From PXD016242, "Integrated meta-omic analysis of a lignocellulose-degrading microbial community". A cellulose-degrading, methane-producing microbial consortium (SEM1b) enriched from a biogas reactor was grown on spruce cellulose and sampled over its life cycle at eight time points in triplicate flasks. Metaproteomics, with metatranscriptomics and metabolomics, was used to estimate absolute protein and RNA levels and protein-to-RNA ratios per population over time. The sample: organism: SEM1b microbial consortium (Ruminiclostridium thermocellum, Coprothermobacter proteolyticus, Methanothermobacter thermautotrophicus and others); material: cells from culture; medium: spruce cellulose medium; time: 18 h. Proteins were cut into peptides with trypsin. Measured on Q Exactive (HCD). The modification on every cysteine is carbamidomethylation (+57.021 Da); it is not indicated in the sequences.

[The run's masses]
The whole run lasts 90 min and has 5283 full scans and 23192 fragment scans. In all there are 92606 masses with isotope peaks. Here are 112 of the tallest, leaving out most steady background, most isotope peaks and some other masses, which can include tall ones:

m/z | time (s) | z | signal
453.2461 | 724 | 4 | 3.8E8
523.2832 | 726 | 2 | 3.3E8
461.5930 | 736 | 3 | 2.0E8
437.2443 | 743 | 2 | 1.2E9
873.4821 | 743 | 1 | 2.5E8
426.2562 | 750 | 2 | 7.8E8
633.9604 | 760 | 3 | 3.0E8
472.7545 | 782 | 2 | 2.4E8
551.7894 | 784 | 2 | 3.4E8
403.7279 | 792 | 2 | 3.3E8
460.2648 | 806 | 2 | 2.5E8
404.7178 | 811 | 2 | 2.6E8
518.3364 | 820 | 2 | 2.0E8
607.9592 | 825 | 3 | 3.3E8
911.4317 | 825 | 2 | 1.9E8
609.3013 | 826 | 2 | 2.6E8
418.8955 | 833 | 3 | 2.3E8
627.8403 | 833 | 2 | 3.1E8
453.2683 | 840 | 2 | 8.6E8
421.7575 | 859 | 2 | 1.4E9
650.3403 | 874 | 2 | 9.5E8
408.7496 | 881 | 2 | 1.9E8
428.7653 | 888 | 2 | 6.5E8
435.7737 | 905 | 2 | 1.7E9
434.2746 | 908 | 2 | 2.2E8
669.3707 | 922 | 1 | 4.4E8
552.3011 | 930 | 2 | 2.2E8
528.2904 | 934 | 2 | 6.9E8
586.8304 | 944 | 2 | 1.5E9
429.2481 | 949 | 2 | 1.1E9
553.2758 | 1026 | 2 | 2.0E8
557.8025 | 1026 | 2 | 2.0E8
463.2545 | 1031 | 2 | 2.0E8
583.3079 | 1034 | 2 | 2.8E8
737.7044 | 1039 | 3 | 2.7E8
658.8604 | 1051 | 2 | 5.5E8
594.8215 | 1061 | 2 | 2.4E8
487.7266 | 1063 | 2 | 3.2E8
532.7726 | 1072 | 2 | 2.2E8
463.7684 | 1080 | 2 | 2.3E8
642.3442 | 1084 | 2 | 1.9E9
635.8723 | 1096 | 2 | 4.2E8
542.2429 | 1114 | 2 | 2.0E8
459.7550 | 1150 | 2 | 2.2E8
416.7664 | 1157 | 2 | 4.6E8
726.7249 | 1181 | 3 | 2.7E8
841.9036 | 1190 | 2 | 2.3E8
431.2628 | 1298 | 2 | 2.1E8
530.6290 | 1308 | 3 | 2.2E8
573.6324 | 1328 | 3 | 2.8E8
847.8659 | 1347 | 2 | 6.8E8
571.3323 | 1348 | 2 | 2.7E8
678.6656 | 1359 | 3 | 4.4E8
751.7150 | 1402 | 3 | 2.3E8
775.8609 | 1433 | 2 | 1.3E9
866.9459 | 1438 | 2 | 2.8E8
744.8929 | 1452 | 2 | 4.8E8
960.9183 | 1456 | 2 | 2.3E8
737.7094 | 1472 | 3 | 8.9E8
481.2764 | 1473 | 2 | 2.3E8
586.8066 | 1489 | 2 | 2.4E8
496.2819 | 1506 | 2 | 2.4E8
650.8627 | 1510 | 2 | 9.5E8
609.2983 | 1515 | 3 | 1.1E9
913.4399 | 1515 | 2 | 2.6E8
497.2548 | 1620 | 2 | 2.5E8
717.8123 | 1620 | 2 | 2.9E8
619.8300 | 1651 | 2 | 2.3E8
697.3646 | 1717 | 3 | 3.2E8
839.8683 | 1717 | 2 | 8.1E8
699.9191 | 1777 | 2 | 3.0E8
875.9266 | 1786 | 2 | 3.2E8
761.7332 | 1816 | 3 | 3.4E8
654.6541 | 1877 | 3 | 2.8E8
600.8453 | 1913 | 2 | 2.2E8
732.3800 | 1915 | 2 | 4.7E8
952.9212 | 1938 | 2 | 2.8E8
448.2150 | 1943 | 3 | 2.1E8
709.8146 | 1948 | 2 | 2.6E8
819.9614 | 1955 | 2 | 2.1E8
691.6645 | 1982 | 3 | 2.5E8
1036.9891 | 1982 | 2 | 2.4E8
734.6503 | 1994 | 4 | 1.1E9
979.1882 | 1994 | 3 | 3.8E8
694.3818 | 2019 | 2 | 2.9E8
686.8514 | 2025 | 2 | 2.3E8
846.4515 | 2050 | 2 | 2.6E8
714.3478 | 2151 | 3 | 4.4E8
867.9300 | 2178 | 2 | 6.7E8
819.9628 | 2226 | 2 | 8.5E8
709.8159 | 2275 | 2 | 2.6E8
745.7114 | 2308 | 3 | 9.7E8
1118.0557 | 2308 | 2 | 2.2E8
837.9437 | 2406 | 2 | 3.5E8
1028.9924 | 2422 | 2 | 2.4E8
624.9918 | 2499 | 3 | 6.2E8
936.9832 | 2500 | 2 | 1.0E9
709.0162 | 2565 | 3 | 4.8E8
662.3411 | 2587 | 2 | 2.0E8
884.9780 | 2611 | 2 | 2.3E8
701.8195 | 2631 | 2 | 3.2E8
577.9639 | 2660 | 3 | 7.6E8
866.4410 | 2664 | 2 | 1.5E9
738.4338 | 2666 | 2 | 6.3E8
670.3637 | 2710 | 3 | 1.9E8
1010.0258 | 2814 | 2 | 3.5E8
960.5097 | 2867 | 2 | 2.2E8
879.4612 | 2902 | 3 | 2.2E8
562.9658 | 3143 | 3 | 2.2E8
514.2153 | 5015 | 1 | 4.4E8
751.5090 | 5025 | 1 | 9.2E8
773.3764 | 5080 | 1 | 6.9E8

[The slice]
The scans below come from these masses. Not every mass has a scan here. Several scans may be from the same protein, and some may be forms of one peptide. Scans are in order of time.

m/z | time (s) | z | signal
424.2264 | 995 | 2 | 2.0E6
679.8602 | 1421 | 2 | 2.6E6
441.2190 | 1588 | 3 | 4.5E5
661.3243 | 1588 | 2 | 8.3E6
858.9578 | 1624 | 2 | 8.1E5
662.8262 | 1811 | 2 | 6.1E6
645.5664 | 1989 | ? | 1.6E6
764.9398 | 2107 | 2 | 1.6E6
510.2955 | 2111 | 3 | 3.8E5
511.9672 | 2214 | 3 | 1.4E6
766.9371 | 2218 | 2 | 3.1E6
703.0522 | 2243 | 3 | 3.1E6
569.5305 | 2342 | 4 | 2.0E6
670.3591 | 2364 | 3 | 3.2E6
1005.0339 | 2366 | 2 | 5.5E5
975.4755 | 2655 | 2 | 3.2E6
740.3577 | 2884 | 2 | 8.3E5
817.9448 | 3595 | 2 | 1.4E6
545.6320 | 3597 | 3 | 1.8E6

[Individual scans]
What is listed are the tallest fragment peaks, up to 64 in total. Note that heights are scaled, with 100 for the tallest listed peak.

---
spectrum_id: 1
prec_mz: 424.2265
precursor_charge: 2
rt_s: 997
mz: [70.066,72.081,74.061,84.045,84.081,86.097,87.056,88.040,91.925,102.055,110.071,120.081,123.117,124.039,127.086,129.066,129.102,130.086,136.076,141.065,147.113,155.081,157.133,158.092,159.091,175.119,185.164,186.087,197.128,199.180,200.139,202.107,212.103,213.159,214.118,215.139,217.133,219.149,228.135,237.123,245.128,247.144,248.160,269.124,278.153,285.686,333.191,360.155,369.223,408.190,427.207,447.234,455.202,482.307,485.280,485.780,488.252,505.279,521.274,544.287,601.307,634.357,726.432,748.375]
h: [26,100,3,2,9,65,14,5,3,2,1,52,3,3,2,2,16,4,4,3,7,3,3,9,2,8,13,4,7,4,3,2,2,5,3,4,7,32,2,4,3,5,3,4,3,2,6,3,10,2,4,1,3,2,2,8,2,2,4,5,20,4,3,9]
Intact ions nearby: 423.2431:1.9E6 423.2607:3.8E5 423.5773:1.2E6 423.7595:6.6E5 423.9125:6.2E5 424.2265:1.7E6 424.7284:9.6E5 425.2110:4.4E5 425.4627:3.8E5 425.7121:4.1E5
Match: VFGPNWK
Conf.: 0.99
From: Conserved carboxylase domain protein (COPRO5265_0414, B5Y7N3, Coprothermobacter proteolyticus)
Peak labels: y1 (147.113), y2 (333.191), y3 (447.234), y4 (544.287), y5 (601.307), y6 (748.375), b2 (247.144), y1-H2O (129.102), y1-NH3 (130.086), a2 (219.149), int GP-CO (127.086), int GP (155.081), int PN (212.103), int GPN (269.124), int GPNW (455.202), immonium P (70.066), immonium V (72.081), immonium K-NH3 (84.081), immonium N (87.056), immonium F (120.081), immonium W (159.091)

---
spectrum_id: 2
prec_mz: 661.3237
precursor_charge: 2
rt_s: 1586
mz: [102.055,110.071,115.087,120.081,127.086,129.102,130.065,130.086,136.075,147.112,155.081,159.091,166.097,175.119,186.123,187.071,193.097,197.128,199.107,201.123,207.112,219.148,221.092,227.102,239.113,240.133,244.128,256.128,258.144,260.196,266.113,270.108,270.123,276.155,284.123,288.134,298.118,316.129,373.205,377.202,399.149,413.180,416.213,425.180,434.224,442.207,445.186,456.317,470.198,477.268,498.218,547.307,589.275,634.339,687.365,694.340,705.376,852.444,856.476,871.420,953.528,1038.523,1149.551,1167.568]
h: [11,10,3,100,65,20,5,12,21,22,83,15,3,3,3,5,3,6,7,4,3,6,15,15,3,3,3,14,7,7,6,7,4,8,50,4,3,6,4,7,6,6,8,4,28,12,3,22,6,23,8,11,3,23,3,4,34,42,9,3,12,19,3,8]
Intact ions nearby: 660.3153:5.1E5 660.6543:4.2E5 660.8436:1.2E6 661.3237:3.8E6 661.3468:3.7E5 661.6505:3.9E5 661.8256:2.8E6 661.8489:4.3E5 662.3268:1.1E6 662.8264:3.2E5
Match: GPEWFASIGTEK
Conf.: 0.99
From: NADH dehydrogenase (Quinone) (Cthe_0341, A3DCA0, Acetivibrio thermocellus)
Peak labels: y1 (147.112), y2 (276.155), y3 (377.202), y4 (434.224), y5 (547.307), y6 (634.339), y7 (705.376), y8 (852.444), y9 (1038.523), y10 (1167.568), b2 (155.081), b3 (284.123), b4 (470.198), y1-H2O (129.102), y1-NH3 (130.086), y2-H2O (258.144), y4-H2O (416.213), y7-H2O (687.365), y10-H2O (1149.551), b3-H2O (266.113), a2 (127.086), a3 (256.128), a4 (442.207), int PE-CO (199.107), int SI (201.123), int PE (227.102), int EW-CO (288.134), int EW-H2O (298.118), int EW (316.129), int PEW (413.180), immonium E (102.055), immonium F (120.081), immonium W (159.091)

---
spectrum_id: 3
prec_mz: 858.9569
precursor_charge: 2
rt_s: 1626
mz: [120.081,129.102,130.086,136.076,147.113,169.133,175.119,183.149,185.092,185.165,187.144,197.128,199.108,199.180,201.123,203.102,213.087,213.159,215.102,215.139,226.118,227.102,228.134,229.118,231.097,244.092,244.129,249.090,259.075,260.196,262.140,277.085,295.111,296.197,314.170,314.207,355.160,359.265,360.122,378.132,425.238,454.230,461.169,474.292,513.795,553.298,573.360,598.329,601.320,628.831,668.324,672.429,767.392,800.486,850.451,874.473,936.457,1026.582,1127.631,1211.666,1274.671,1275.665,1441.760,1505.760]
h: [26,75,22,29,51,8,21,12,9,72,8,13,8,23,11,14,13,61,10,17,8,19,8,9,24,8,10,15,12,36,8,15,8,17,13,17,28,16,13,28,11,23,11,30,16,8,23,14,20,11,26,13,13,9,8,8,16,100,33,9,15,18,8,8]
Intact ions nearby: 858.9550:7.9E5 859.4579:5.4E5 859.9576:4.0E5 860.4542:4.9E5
Match: VLTEM(ox)TPEQVVDVIK
Conf.: 0.99
From: NADH dehydrogenase (Quinone) (Cthe_0341, A3DCA0, Acetivibrio thermocellus)
Peak labels: y1 (147.113), y2 (260.196), y3 (359.265), y4 (474.292), y5 (573.360), y6 (672.429), y7 (800.486), y9 (1026.582), y9 2+ (513.795), y10 (1127.631), y11 (1274.671), b2 (213.159), b3 (314.207), y1-H2O (129.102), y1-NH3 (130.086), y11-H2O 2+ (628.831), b3-H2O (296.197), b4-H2O (425.238), a2 (185.165), p-NH3 2+ (850.451), int LT-CO (187.144), int LT-H2O (197.128), int TP (199.108), int TE-CO (203.102), int TE-H2O (213.087), int VD (215.102), int LT (215.139), int PE (227.102), int QV (228.134), int TE (231.097), int M(ox)T (249.090), int EM(ox)-H2O (259.075), int EM(ox) (277.085), int VVD (314.170), int PEQ (355.160), int TEM(ox)-H2O (360.122), int TEM(ox) (378.132), int PEQV (454.230), int PEQVV (553.298), int PEQVVD (668.324), y11 isotope (1275.665)

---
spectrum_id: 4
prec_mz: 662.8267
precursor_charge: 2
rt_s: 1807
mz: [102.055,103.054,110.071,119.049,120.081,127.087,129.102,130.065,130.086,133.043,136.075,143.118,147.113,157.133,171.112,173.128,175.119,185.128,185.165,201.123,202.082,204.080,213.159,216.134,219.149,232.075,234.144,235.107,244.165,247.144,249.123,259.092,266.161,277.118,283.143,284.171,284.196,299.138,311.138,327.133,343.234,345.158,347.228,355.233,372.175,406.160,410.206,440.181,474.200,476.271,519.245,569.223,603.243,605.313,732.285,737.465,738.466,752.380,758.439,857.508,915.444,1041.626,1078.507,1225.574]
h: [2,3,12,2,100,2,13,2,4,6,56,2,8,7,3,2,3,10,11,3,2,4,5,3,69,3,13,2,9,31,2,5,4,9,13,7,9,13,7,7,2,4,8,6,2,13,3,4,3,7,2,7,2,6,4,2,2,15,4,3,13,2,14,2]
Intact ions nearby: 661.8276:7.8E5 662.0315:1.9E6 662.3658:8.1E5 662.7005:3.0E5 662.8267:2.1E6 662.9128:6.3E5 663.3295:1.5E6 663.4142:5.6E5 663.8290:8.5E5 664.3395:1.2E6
Match: VFYYFEEISK
Conf.: 0.99
From: Cytosol non-specific dipeptidase (SAMN05660923_00816, A0A1H2TVC9, Tepidimicrobium xylanilyticum)
Peak labels: y1 (147.113), y2 (234.144), y3 (347.228), y4 (476.271), y5 (605.313), y6 (752.380), y7 (915.444), y8 (1078.507), y9 (1225.574), b2 (247.144), b3 (410.206), y1-H2O (129.102), y1-NH3 (130.086), y2-H2O (216.134), a2 (219.149), int IS-CO (173.128), int IS (201.123), int FE-CO (249.123), int EE (259.092), int FE (277.118), int FY-CO (283.143), int YY-CO (299.138), int FY (311.138), int YY (327.133), int EEI (372.175), int FEE (406.160), int YFE (440.181), int FYY (474.200), int FEEI (519.245), int YFEE (569.223), int YYFE (603.243), immonium E (102.055), immonium F (120.081), immonium Y (136.075)
Apparently also in the isolation window: ALVALVTSGGIVPK, 2+, precursor 662.91. Ions: b2 (185.128), y2 (244.165), b3 (284.196), y3 (343.234), b4 (355.233), y8 (758.439), y9 (857.508), y11 (1041.626)

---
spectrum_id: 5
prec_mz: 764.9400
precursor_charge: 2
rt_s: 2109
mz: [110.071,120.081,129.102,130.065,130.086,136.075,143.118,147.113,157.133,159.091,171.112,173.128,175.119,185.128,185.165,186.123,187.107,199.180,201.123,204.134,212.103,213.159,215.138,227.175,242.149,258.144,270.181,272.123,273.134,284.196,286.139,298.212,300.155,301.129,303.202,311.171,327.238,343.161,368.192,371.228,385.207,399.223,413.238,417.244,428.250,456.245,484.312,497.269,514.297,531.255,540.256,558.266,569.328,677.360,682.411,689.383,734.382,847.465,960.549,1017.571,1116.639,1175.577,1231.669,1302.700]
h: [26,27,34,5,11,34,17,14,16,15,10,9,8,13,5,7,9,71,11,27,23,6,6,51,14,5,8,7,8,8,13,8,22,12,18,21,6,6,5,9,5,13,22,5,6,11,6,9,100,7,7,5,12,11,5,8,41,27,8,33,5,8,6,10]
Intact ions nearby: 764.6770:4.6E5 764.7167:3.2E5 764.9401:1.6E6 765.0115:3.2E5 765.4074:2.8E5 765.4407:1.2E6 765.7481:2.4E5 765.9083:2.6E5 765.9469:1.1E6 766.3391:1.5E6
Match: LLADVGLIGYPNVGK
Conf.: 0.99
From: GTPase Obg (obg, L7VM06, Thermoclostridium stercorarium)
Peak labels: y1 (147.113), y2 (204.134), y3 (303.202), y4 (417.244), y5 (514.297), y6 (677.360), y7 (734.382), y8 (847.465), y9 (960.549), y10 (1017.571), y11 (1116.639), y12 (1231.669), y13 (1302.700), b2 (227.175), b3 (298.212), b4 (413.238), b6 (569.328), b7 (682.411), y1-H2O (129.102), y1-NH3 (130.086), y2-H2O (186.123), y2-NH3 (187.107), y5-NH3 (497.269), a2 (199.180), int GL-CO (143.118), int LA-CO (157.133), int GL (171.112), int LA (185.128), int PN (212.103), int VGL (270.181), int DVG (272.123), int GLI (284.196), int ADV (286.139), int LAD (300.155), int PNV (311.171), int ADVG (343.161), int PNVG (368.192), int DVGL (385.207), int LADV (399.223), immonium Y (136.075)

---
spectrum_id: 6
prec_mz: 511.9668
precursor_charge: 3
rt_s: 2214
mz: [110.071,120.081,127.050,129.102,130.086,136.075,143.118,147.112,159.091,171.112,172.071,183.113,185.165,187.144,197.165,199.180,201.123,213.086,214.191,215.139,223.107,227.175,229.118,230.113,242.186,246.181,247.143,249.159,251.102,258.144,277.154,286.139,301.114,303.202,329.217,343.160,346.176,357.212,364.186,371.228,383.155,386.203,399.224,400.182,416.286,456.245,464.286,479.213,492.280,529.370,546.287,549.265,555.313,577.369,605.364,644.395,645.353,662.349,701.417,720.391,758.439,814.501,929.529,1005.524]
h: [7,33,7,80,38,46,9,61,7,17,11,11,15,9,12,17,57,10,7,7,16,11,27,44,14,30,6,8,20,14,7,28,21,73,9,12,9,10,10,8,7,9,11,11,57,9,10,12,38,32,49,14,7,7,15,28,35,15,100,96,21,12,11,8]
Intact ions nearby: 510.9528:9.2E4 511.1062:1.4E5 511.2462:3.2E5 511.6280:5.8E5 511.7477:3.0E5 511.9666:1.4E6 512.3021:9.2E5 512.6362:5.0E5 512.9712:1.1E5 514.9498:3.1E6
Match: SGIQYLILVGNEVK with an M+1 precursor
Conf.: 0.90
From: MurF, putative (COPRO5265_0672, B5Y8C3, Coprothermobacter proteolyticus)
Peak labels: y1 (147.112), y2 (246.181), y5 (546.287), y6 (645.353), y7 (758.439), b3 (258.144), b4 (386.203), b5 (549.265), b6 (662.349), y1-H2O (129.102), y1-NH3 (130.086), y3-H2O (357.212), b2-H2O (127.050), int GNE (301.114), int NEV (343.160), int VGNE (400.182), immonium Y (136.075)

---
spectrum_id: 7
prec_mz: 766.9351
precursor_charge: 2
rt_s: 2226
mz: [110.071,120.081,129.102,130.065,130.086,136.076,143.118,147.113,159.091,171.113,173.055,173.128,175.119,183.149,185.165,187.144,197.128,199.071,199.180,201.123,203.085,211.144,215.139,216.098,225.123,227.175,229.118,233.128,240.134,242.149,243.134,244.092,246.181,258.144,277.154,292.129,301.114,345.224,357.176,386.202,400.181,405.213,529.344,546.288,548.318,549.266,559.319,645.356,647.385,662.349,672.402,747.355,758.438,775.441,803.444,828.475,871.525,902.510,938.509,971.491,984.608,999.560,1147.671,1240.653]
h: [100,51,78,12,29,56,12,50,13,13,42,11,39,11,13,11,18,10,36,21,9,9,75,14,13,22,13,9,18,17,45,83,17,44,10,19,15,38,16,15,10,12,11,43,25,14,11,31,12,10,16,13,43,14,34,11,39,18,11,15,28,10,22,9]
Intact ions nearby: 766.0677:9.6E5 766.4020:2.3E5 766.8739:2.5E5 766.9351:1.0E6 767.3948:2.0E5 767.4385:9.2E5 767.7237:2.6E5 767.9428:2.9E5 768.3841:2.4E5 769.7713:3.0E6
Match: SGIQYLILVGNEVK
Conf.: 0.99
From: MurF, putative (COPRO5265_0672, B5Y8C3, Coprothermobacter proteolyticus)
Peak labels: y1 (147.113), y2 (246.181), y5 (546.288), y6 (645.356), y7 (758.438), y8 (871.525), y9 (984.608), y10 (1147.671), b3 (258.144), b4 (386.202), b5 (549.266), b6 (662.349), b7 (775.441), y1-H2O (129.102), y1-NH3 (130.086), b3-H2O (240.134), int GNE (301.114), int VGNE (400.181), int IQY (405.213), immonium Y (136.076)

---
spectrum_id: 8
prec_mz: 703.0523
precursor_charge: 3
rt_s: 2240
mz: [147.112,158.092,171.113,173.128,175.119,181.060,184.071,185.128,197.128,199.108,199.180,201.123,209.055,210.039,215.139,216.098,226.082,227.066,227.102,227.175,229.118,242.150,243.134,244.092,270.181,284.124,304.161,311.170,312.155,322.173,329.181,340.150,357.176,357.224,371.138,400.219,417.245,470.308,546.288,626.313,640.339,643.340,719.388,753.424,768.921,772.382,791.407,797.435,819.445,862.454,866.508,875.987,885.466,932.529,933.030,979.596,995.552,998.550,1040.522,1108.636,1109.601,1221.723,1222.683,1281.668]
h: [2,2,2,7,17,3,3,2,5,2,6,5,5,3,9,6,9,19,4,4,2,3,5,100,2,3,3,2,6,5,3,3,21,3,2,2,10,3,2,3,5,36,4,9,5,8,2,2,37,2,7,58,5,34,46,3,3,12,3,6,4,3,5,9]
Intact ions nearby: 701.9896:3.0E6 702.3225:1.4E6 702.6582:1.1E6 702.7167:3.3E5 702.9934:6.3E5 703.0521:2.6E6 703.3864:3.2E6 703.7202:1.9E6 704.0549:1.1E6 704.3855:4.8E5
Match: DQIITVRPADLLEPELER
Conf.: 0.99
From: Conserved carboxylase domain protein (COPRO5265_0414, B5Y7N3, Coprothermobacter proteolyticus)
Peak labels: y1 (175.119), y2 (304.161), y3 (417.245), y4 (546.288), y5 (643.340), y5 2+ (322.173), y6 (772.382), y7 (885.466), y8 (998.550), y11 (1281.668), y12 2+ (719.388), y13 2+ (768.921), y14 2+ (819.445), y15 2+ (875.987), y16 2+ (932.529), b2 (244.092), b3 (357.176), b10 (1109.601), b11 (1222.683), y1-NH3 (158.092), y3-NH3 (400.219), y5-NH3 (626.313), b2-H2O (226.082), b2-NH3 (227.066), b3-NH3 (340.150), a2 (216.098), a3 (329.181), int TV-CO (173.128), int IT-H2O (197.128), int EP-CO (199.108), int II-CO (199.180), int TV (201.123), int IT (215.139), int EP (227.102), int II (227.175), int DL (229.118), int QI (242.150), int LE (243.134), int PAD (284.124), int TVR (357.224), int ITVR (470.308), y16 2+ isotope (933.030)

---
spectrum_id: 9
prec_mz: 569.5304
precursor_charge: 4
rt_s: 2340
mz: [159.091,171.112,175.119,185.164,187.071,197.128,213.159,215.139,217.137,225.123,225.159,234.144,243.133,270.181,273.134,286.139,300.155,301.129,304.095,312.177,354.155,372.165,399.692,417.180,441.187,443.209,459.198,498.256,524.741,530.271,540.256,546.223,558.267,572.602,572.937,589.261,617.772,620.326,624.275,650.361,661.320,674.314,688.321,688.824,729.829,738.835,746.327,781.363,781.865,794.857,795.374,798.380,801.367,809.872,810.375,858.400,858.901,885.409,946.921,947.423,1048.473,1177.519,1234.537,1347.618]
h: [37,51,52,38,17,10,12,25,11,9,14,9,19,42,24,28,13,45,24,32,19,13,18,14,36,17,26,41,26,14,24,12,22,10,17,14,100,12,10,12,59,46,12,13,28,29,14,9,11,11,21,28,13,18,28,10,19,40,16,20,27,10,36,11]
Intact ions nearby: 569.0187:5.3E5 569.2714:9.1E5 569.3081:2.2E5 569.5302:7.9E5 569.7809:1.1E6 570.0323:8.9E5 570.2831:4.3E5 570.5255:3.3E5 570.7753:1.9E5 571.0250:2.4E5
Match: GLVIGDMLELGEYSHYWHR
Conf.: 0.99
From: MurF, putative (COPRO5265_0672, B5Y8C3, Coprothermobacter proteolyticus)
Peak labels: y1 (175.119), y2 (312.177), y3 (498.256), y4 (661.320), y5 (798.380), y5 2+ (399.692), y6 (885.409), y6 2+ (443.209), y7 (1048.473), y7 2+ (524.741), y8 (1177.519), y8 2+ (589.261), y9 (1234.537), y9 2+ (617.772), y10 (1347.618), y10 2+ (674.314), y11 2+ (738.835), y12 2+ (795.374), y15 2+ (946.921), b2 (171.112), b3 (270.181), y11-H2O 2+ (729.829), int LV-CO (185.164), int GE (187.071), int LV (213.159), int LE-CO (215.139), int LE-H2O (225.123), int LE (243.133), int HY-CO (273.134), int IGD (286.139), int ELG (300.155), int HY (301.129), int GDM (304.095), int IGDM (417.180), immonium W (159.091), y15 2+ isotope (947.423)

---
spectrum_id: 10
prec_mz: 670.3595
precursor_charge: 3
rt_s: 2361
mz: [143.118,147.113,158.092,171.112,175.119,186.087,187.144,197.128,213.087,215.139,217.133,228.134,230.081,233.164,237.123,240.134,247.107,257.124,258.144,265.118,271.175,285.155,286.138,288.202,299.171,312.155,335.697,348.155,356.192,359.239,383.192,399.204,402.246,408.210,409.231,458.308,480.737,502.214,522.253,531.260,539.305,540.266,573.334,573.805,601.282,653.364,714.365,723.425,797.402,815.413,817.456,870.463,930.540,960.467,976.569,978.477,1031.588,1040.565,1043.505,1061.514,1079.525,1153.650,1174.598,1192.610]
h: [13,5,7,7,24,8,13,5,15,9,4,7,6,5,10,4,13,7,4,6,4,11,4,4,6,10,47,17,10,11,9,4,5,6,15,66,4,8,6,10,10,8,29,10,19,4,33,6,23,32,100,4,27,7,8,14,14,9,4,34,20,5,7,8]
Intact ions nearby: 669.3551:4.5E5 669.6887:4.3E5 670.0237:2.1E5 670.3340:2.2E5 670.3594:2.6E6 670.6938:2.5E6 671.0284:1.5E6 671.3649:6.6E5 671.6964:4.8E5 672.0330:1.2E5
Match: KEEDVLTYTIFPDVALR
Conf.: 0.99
From: Conserved carboxylase domain protein (COPRO5265_0414, B5Y7N3, Coprothermobacter proteolyticus)
Peak labels: y1 (175.119), y2 (288.202), y3 (359.239), y4 (458.308), y5 (573.334), y6 2+ (335.697), y7 (817.456), y7 2+ (409.231), y8 (930.540), y9 (1031.588), b2 (258.144), b4 (502.214), b5 (601.282), b6 (714.365), b7 (815.413), b7 2+ (408.210), b8 (978.477), b9 (1079.525), b9 2+ (540.266), b10 (1192.610), y1-NH3 (158.092), y2-NH3 (271.175), y6-NH3 (653.364), b2-H2O (240.134), b7-H2O (797.402), b7-H2O 2+ (399.204), b8-H2O (960.467), b8-H2O 2+ (480.737), b9-H2O (1061.514), b9-H2O 2+ (531.260), b10-H2O (1174.598), int VA-CO (143.118), int VA (171.112), int LT-CO (187.144), int LT-H2O (197.128), int PD (213.087), int LT (215.139), int TY-CO (237.123), int TY-H2O (247.107), int TY (265.118), int DVA (286.138), int PDV (312.155), int PDVA (383.192)

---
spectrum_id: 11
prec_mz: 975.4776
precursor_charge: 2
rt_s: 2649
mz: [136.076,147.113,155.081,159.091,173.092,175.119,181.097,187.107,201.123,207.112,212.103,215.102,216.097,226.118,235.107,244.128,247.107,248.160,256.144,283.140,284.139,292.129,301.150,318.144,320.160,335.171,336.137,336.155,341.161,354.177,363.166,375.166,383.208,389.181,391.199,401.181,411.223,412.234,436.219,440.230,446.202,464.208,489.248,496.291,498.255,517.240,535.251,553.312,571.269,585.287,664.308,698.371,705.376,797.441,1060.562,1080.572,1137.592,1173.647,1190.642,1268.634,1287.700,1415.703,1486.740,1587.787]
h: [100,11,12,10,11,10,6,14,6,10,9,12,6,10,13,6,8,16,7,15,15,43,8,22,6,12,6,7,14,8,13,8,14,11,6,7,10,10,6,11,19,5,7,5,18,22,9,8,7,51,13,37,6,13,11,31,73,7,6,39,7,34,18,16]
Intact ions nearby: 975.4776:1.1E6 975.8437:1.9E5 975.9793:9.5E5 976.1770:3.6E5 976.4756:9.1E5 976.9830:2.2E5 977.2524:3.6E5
Match: unidentified

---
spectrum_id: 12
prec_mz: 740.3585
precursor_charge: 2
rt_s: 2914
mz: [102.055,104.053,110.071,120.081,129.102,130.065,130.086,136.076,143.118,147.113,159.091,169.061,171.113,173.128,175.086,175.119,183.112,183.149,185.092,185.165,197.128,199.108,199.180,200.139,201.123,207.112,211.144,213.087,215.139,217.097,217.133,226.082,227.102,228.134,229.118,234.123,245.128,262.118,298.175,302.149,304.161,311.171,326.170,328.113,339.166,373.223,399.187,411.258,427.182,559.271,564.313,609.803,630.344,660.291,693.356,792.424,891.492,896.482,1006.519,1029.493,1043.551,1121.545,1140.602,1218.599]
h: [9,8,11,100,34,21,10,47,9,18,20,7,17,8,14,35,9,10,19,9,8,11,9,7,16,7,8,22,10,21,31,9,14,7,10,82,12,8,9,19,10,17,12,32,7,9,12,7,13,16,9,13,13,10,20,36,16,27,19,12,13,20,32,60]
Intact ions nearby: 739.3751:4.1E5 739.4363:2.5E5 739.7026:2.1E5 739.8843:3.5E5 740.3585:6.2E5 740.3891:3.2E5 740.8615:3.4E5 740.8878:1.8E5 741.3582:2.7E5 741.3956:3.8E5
Match: NFPDDVVEEFIR
Conf.: 0.99
From: Conserved carboxylase domain protein (COPRO5265_0414, B5Y7N3, Coprothermobacter proteolyticus)
Peak labels: y1 (175.119), y4 (564.313), y5 (693.356), y6 (792.424), y7 (891.492), y8 (1006.519), y9 (1121.545), y10 (1218.599), y10 2+ (609.803), b2 (262.118), a2 (234.123), int PDD (328.113), int PDDV (427.182), immonium E (102.055), immonium F (120.081)

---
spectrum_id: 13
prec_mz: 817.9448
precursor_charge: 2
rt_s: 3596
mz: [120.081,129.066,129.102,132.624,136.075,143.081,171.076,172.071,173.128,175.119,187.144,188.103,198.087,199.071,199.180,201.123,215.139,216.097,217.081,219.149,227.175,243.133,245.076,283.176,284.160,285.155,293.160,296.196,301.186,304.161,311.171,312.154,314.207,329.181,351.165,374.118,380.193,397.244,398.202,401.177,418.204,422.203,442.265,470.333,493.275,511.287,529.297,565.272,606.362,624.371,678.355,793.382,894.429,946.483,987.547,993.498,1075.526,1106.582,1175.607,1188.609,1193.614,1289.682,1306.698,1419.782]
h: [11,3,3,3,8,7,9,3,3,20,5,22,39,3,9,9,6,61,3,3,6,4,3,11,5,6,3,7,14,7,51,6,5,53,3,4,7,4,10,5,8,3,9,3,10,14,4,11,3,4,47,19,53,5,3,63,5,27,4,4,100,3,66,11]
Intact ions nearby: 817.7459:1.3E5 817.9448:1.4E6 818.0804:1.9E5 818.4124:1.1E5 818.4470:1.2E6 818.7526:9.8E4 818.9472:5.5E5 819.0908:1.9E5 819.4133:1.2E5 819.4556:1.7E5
Match: NTIISLVTDLFNER
Conf.: 0.99
From: MurF, putative (COPRO5265_0672, B5Y8C3, Coprothermobacter proteolyticus)
Peak labels: y1 (175.119), y2 (304.161), y3 (418.204), y4 (565.272), y5 (678.355), y6 (793.382), y7 (894.429), y8 (993.498), y9 (1106.582), y10 (1193.614), y11 (1306.698), y12 (1419.782), b2 (216.097), b3 (329.181), b4 (442.265), b5 (529.297), y3-NH3 (401.177), y10-H2O (1175.607), y11-NH3 (1289.682), b2-H2O (198.087), b2-NH3 (199.071), b3-H2O (311.171), b3-NH3 (312.154), b5-H2O (511.287), b6-H2O (624.371), a2 (188.103), a3 (301.186), int IS-CO (173.128), int TI-CO (187.144), int II-CO (199.180), int IS (201.123), int TI (215.139), int TD (217.081), int II (227.175), int IIS-H2O (296.196), int IIS (314.207), immonium F (120.081)

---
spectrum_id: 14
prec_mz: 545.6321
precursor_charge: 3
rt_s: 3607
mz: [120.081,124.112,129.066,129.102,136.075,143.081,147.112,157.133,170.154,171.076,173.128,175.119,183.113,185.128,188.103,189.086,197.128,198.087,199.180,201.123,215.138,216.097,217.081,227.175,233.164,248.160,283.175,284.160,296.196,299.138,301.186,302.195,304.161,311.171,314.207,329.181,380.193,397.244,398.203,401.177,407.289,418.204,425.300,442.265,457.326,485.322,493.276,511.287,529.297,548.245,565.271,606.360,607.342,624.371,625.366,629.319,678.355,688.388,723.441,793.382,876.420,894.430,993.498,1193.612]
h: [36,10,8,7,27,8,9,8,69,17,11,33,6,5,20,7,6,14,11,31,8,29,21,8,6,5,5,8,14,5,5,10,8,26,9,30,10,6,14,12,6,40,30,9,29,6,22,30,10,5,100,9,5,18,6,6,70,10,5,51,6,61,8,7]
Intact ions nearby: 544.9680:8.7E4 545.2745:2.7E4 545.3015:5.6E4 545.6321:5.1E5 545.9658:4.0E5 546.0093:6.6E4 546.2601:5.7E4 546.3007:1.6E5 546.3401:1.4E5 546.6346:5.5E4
Same neutral mass as scan 13, in a different charge state and at about the same time. Shared peaks include that scan's y2, y3, y4, y5, y6, y7, y8 and y10.
Match: NTIISLVTDLFNER
Conf.: 0.99
From: MurF, putative (COPRO5265_0672, B5Y8C3, Coprothermobacter proteolyticus)
Peak labels: y1 (175.119), y2 (304.161), y3 (418.204), y4 (565.271), y5 (678.355), y6 (793.382), y7 (894.430), y8 (993.498), y10 (1193.612), b2 (216.097), b3 (329.181), b4 (442.265), b5 (529.297), y3-NH3 (401.177), y4-NH3 (548.245), y7-H2O (876.420), b2-H2O (198.087), b3-H2O (311.171), b5-H2O (511.287), b6-H2O (624.371), b7-H2O (723.441), a2 (188.103), a3 (301.186), int IS-CO (173.128), int IS-H2O (183.113), int TD-CO (189.086), int TI-H2O (197.128), int II-CO (199.180), int IS (201.123), int TI (215.138), int TD (217.081), int II (227.175), int IIS-H2O (296.196), int IIS (314.207), immonium F (120.081)

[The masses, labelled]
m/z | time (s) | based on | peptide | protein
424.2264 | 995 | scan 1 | VFGPNWK | Conserved carboxylase domain protein (B5Y7N3)
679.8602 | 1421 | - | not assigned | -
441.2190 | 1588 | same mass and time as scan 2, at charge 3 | GPEWFASIGTEK | NADH dehydrogenase (Quinone) (A3DCA0)
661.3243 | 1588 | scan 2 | GPEWFASIGTEK | NADH dehydrogenase (Quinone) (A3DCA0)
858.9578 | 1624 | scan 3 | VLTEM(ox)TPEQVVDVIK | NADH dehydrogenase (Quinone) (A3DCA0)
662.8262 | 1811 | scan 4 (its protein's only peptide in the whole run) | VFYYFEEISK | Cytosol non-specific dipeptidase (A0A1H2TVC9) (rests on one peptide)
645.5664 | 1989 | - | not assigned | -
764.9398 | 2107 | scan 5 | LLADVGLIGYPNVGK | obg
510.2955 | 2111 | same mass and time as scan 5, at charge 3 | LLADVGLIGYPNVGK | obg
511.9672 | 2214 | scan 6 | SGIQYLILVGNEVK with an M+1 precursor | MurF, putative (B5Y8C3)
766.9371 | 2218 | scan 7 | SGIQYLILVGNEVK | MurF, putative (B5Y8C3)
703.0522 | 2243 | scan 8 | DQIITVRPADLLEPELER | Conserved carboxylase domain protein (B5Y7N3)
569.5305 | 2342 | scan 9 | GLVIGDMLELGEYSHYWHR | MurF, putative (B5Y8C3)
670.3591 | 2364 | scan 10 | KEEDVLTYTIFPDVALR | Conserved carboxylase domain protein (B5Y7N3)
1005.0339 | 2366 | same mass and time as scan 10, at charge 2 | KEEDVLTYTIFPDVALR | Conserved carboxylase domain protein (B5Y7N3)
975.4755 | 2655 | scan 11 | not assigned | -
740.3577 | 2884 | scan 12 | NFPDDVVEEFIR | Conserved carboxylase domain protein (B5Y7N3)
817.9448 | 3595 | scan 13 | NTIISLVTDLFNER | MurF, putative (B5Y8C3)
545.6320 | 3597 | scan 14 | NTIISLVTDLFNER | MurF, putative (B5Y8C3)

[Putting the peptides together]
- Scans 1, 8, 10 and 12: 4 peptides of Conserved carboxylase domain protein (COPRO5265_0414, B5Y7N3, Coprothermobacter proteolyticus). These scans cover residues 91-102, 389-413 and 426-442 of its 478 residues.
- Scans 2 and 3: 2 peptides of NADH dehydrogenase (Quinone) (Cthe_0341, A3DCA0, Acetivibrio thermocellus). These scans cover residues 145-159 and 335-346 of its 597 residues.
- Scans 6, 7, 9, 13 and 14: 3 peptides of MurF, putative (COPRO5265_0672, B5Y8C3, Coprothermobacter proteolyticus). These scans cover residues 130-143, 340-358 and 367-380 of its 440 residues.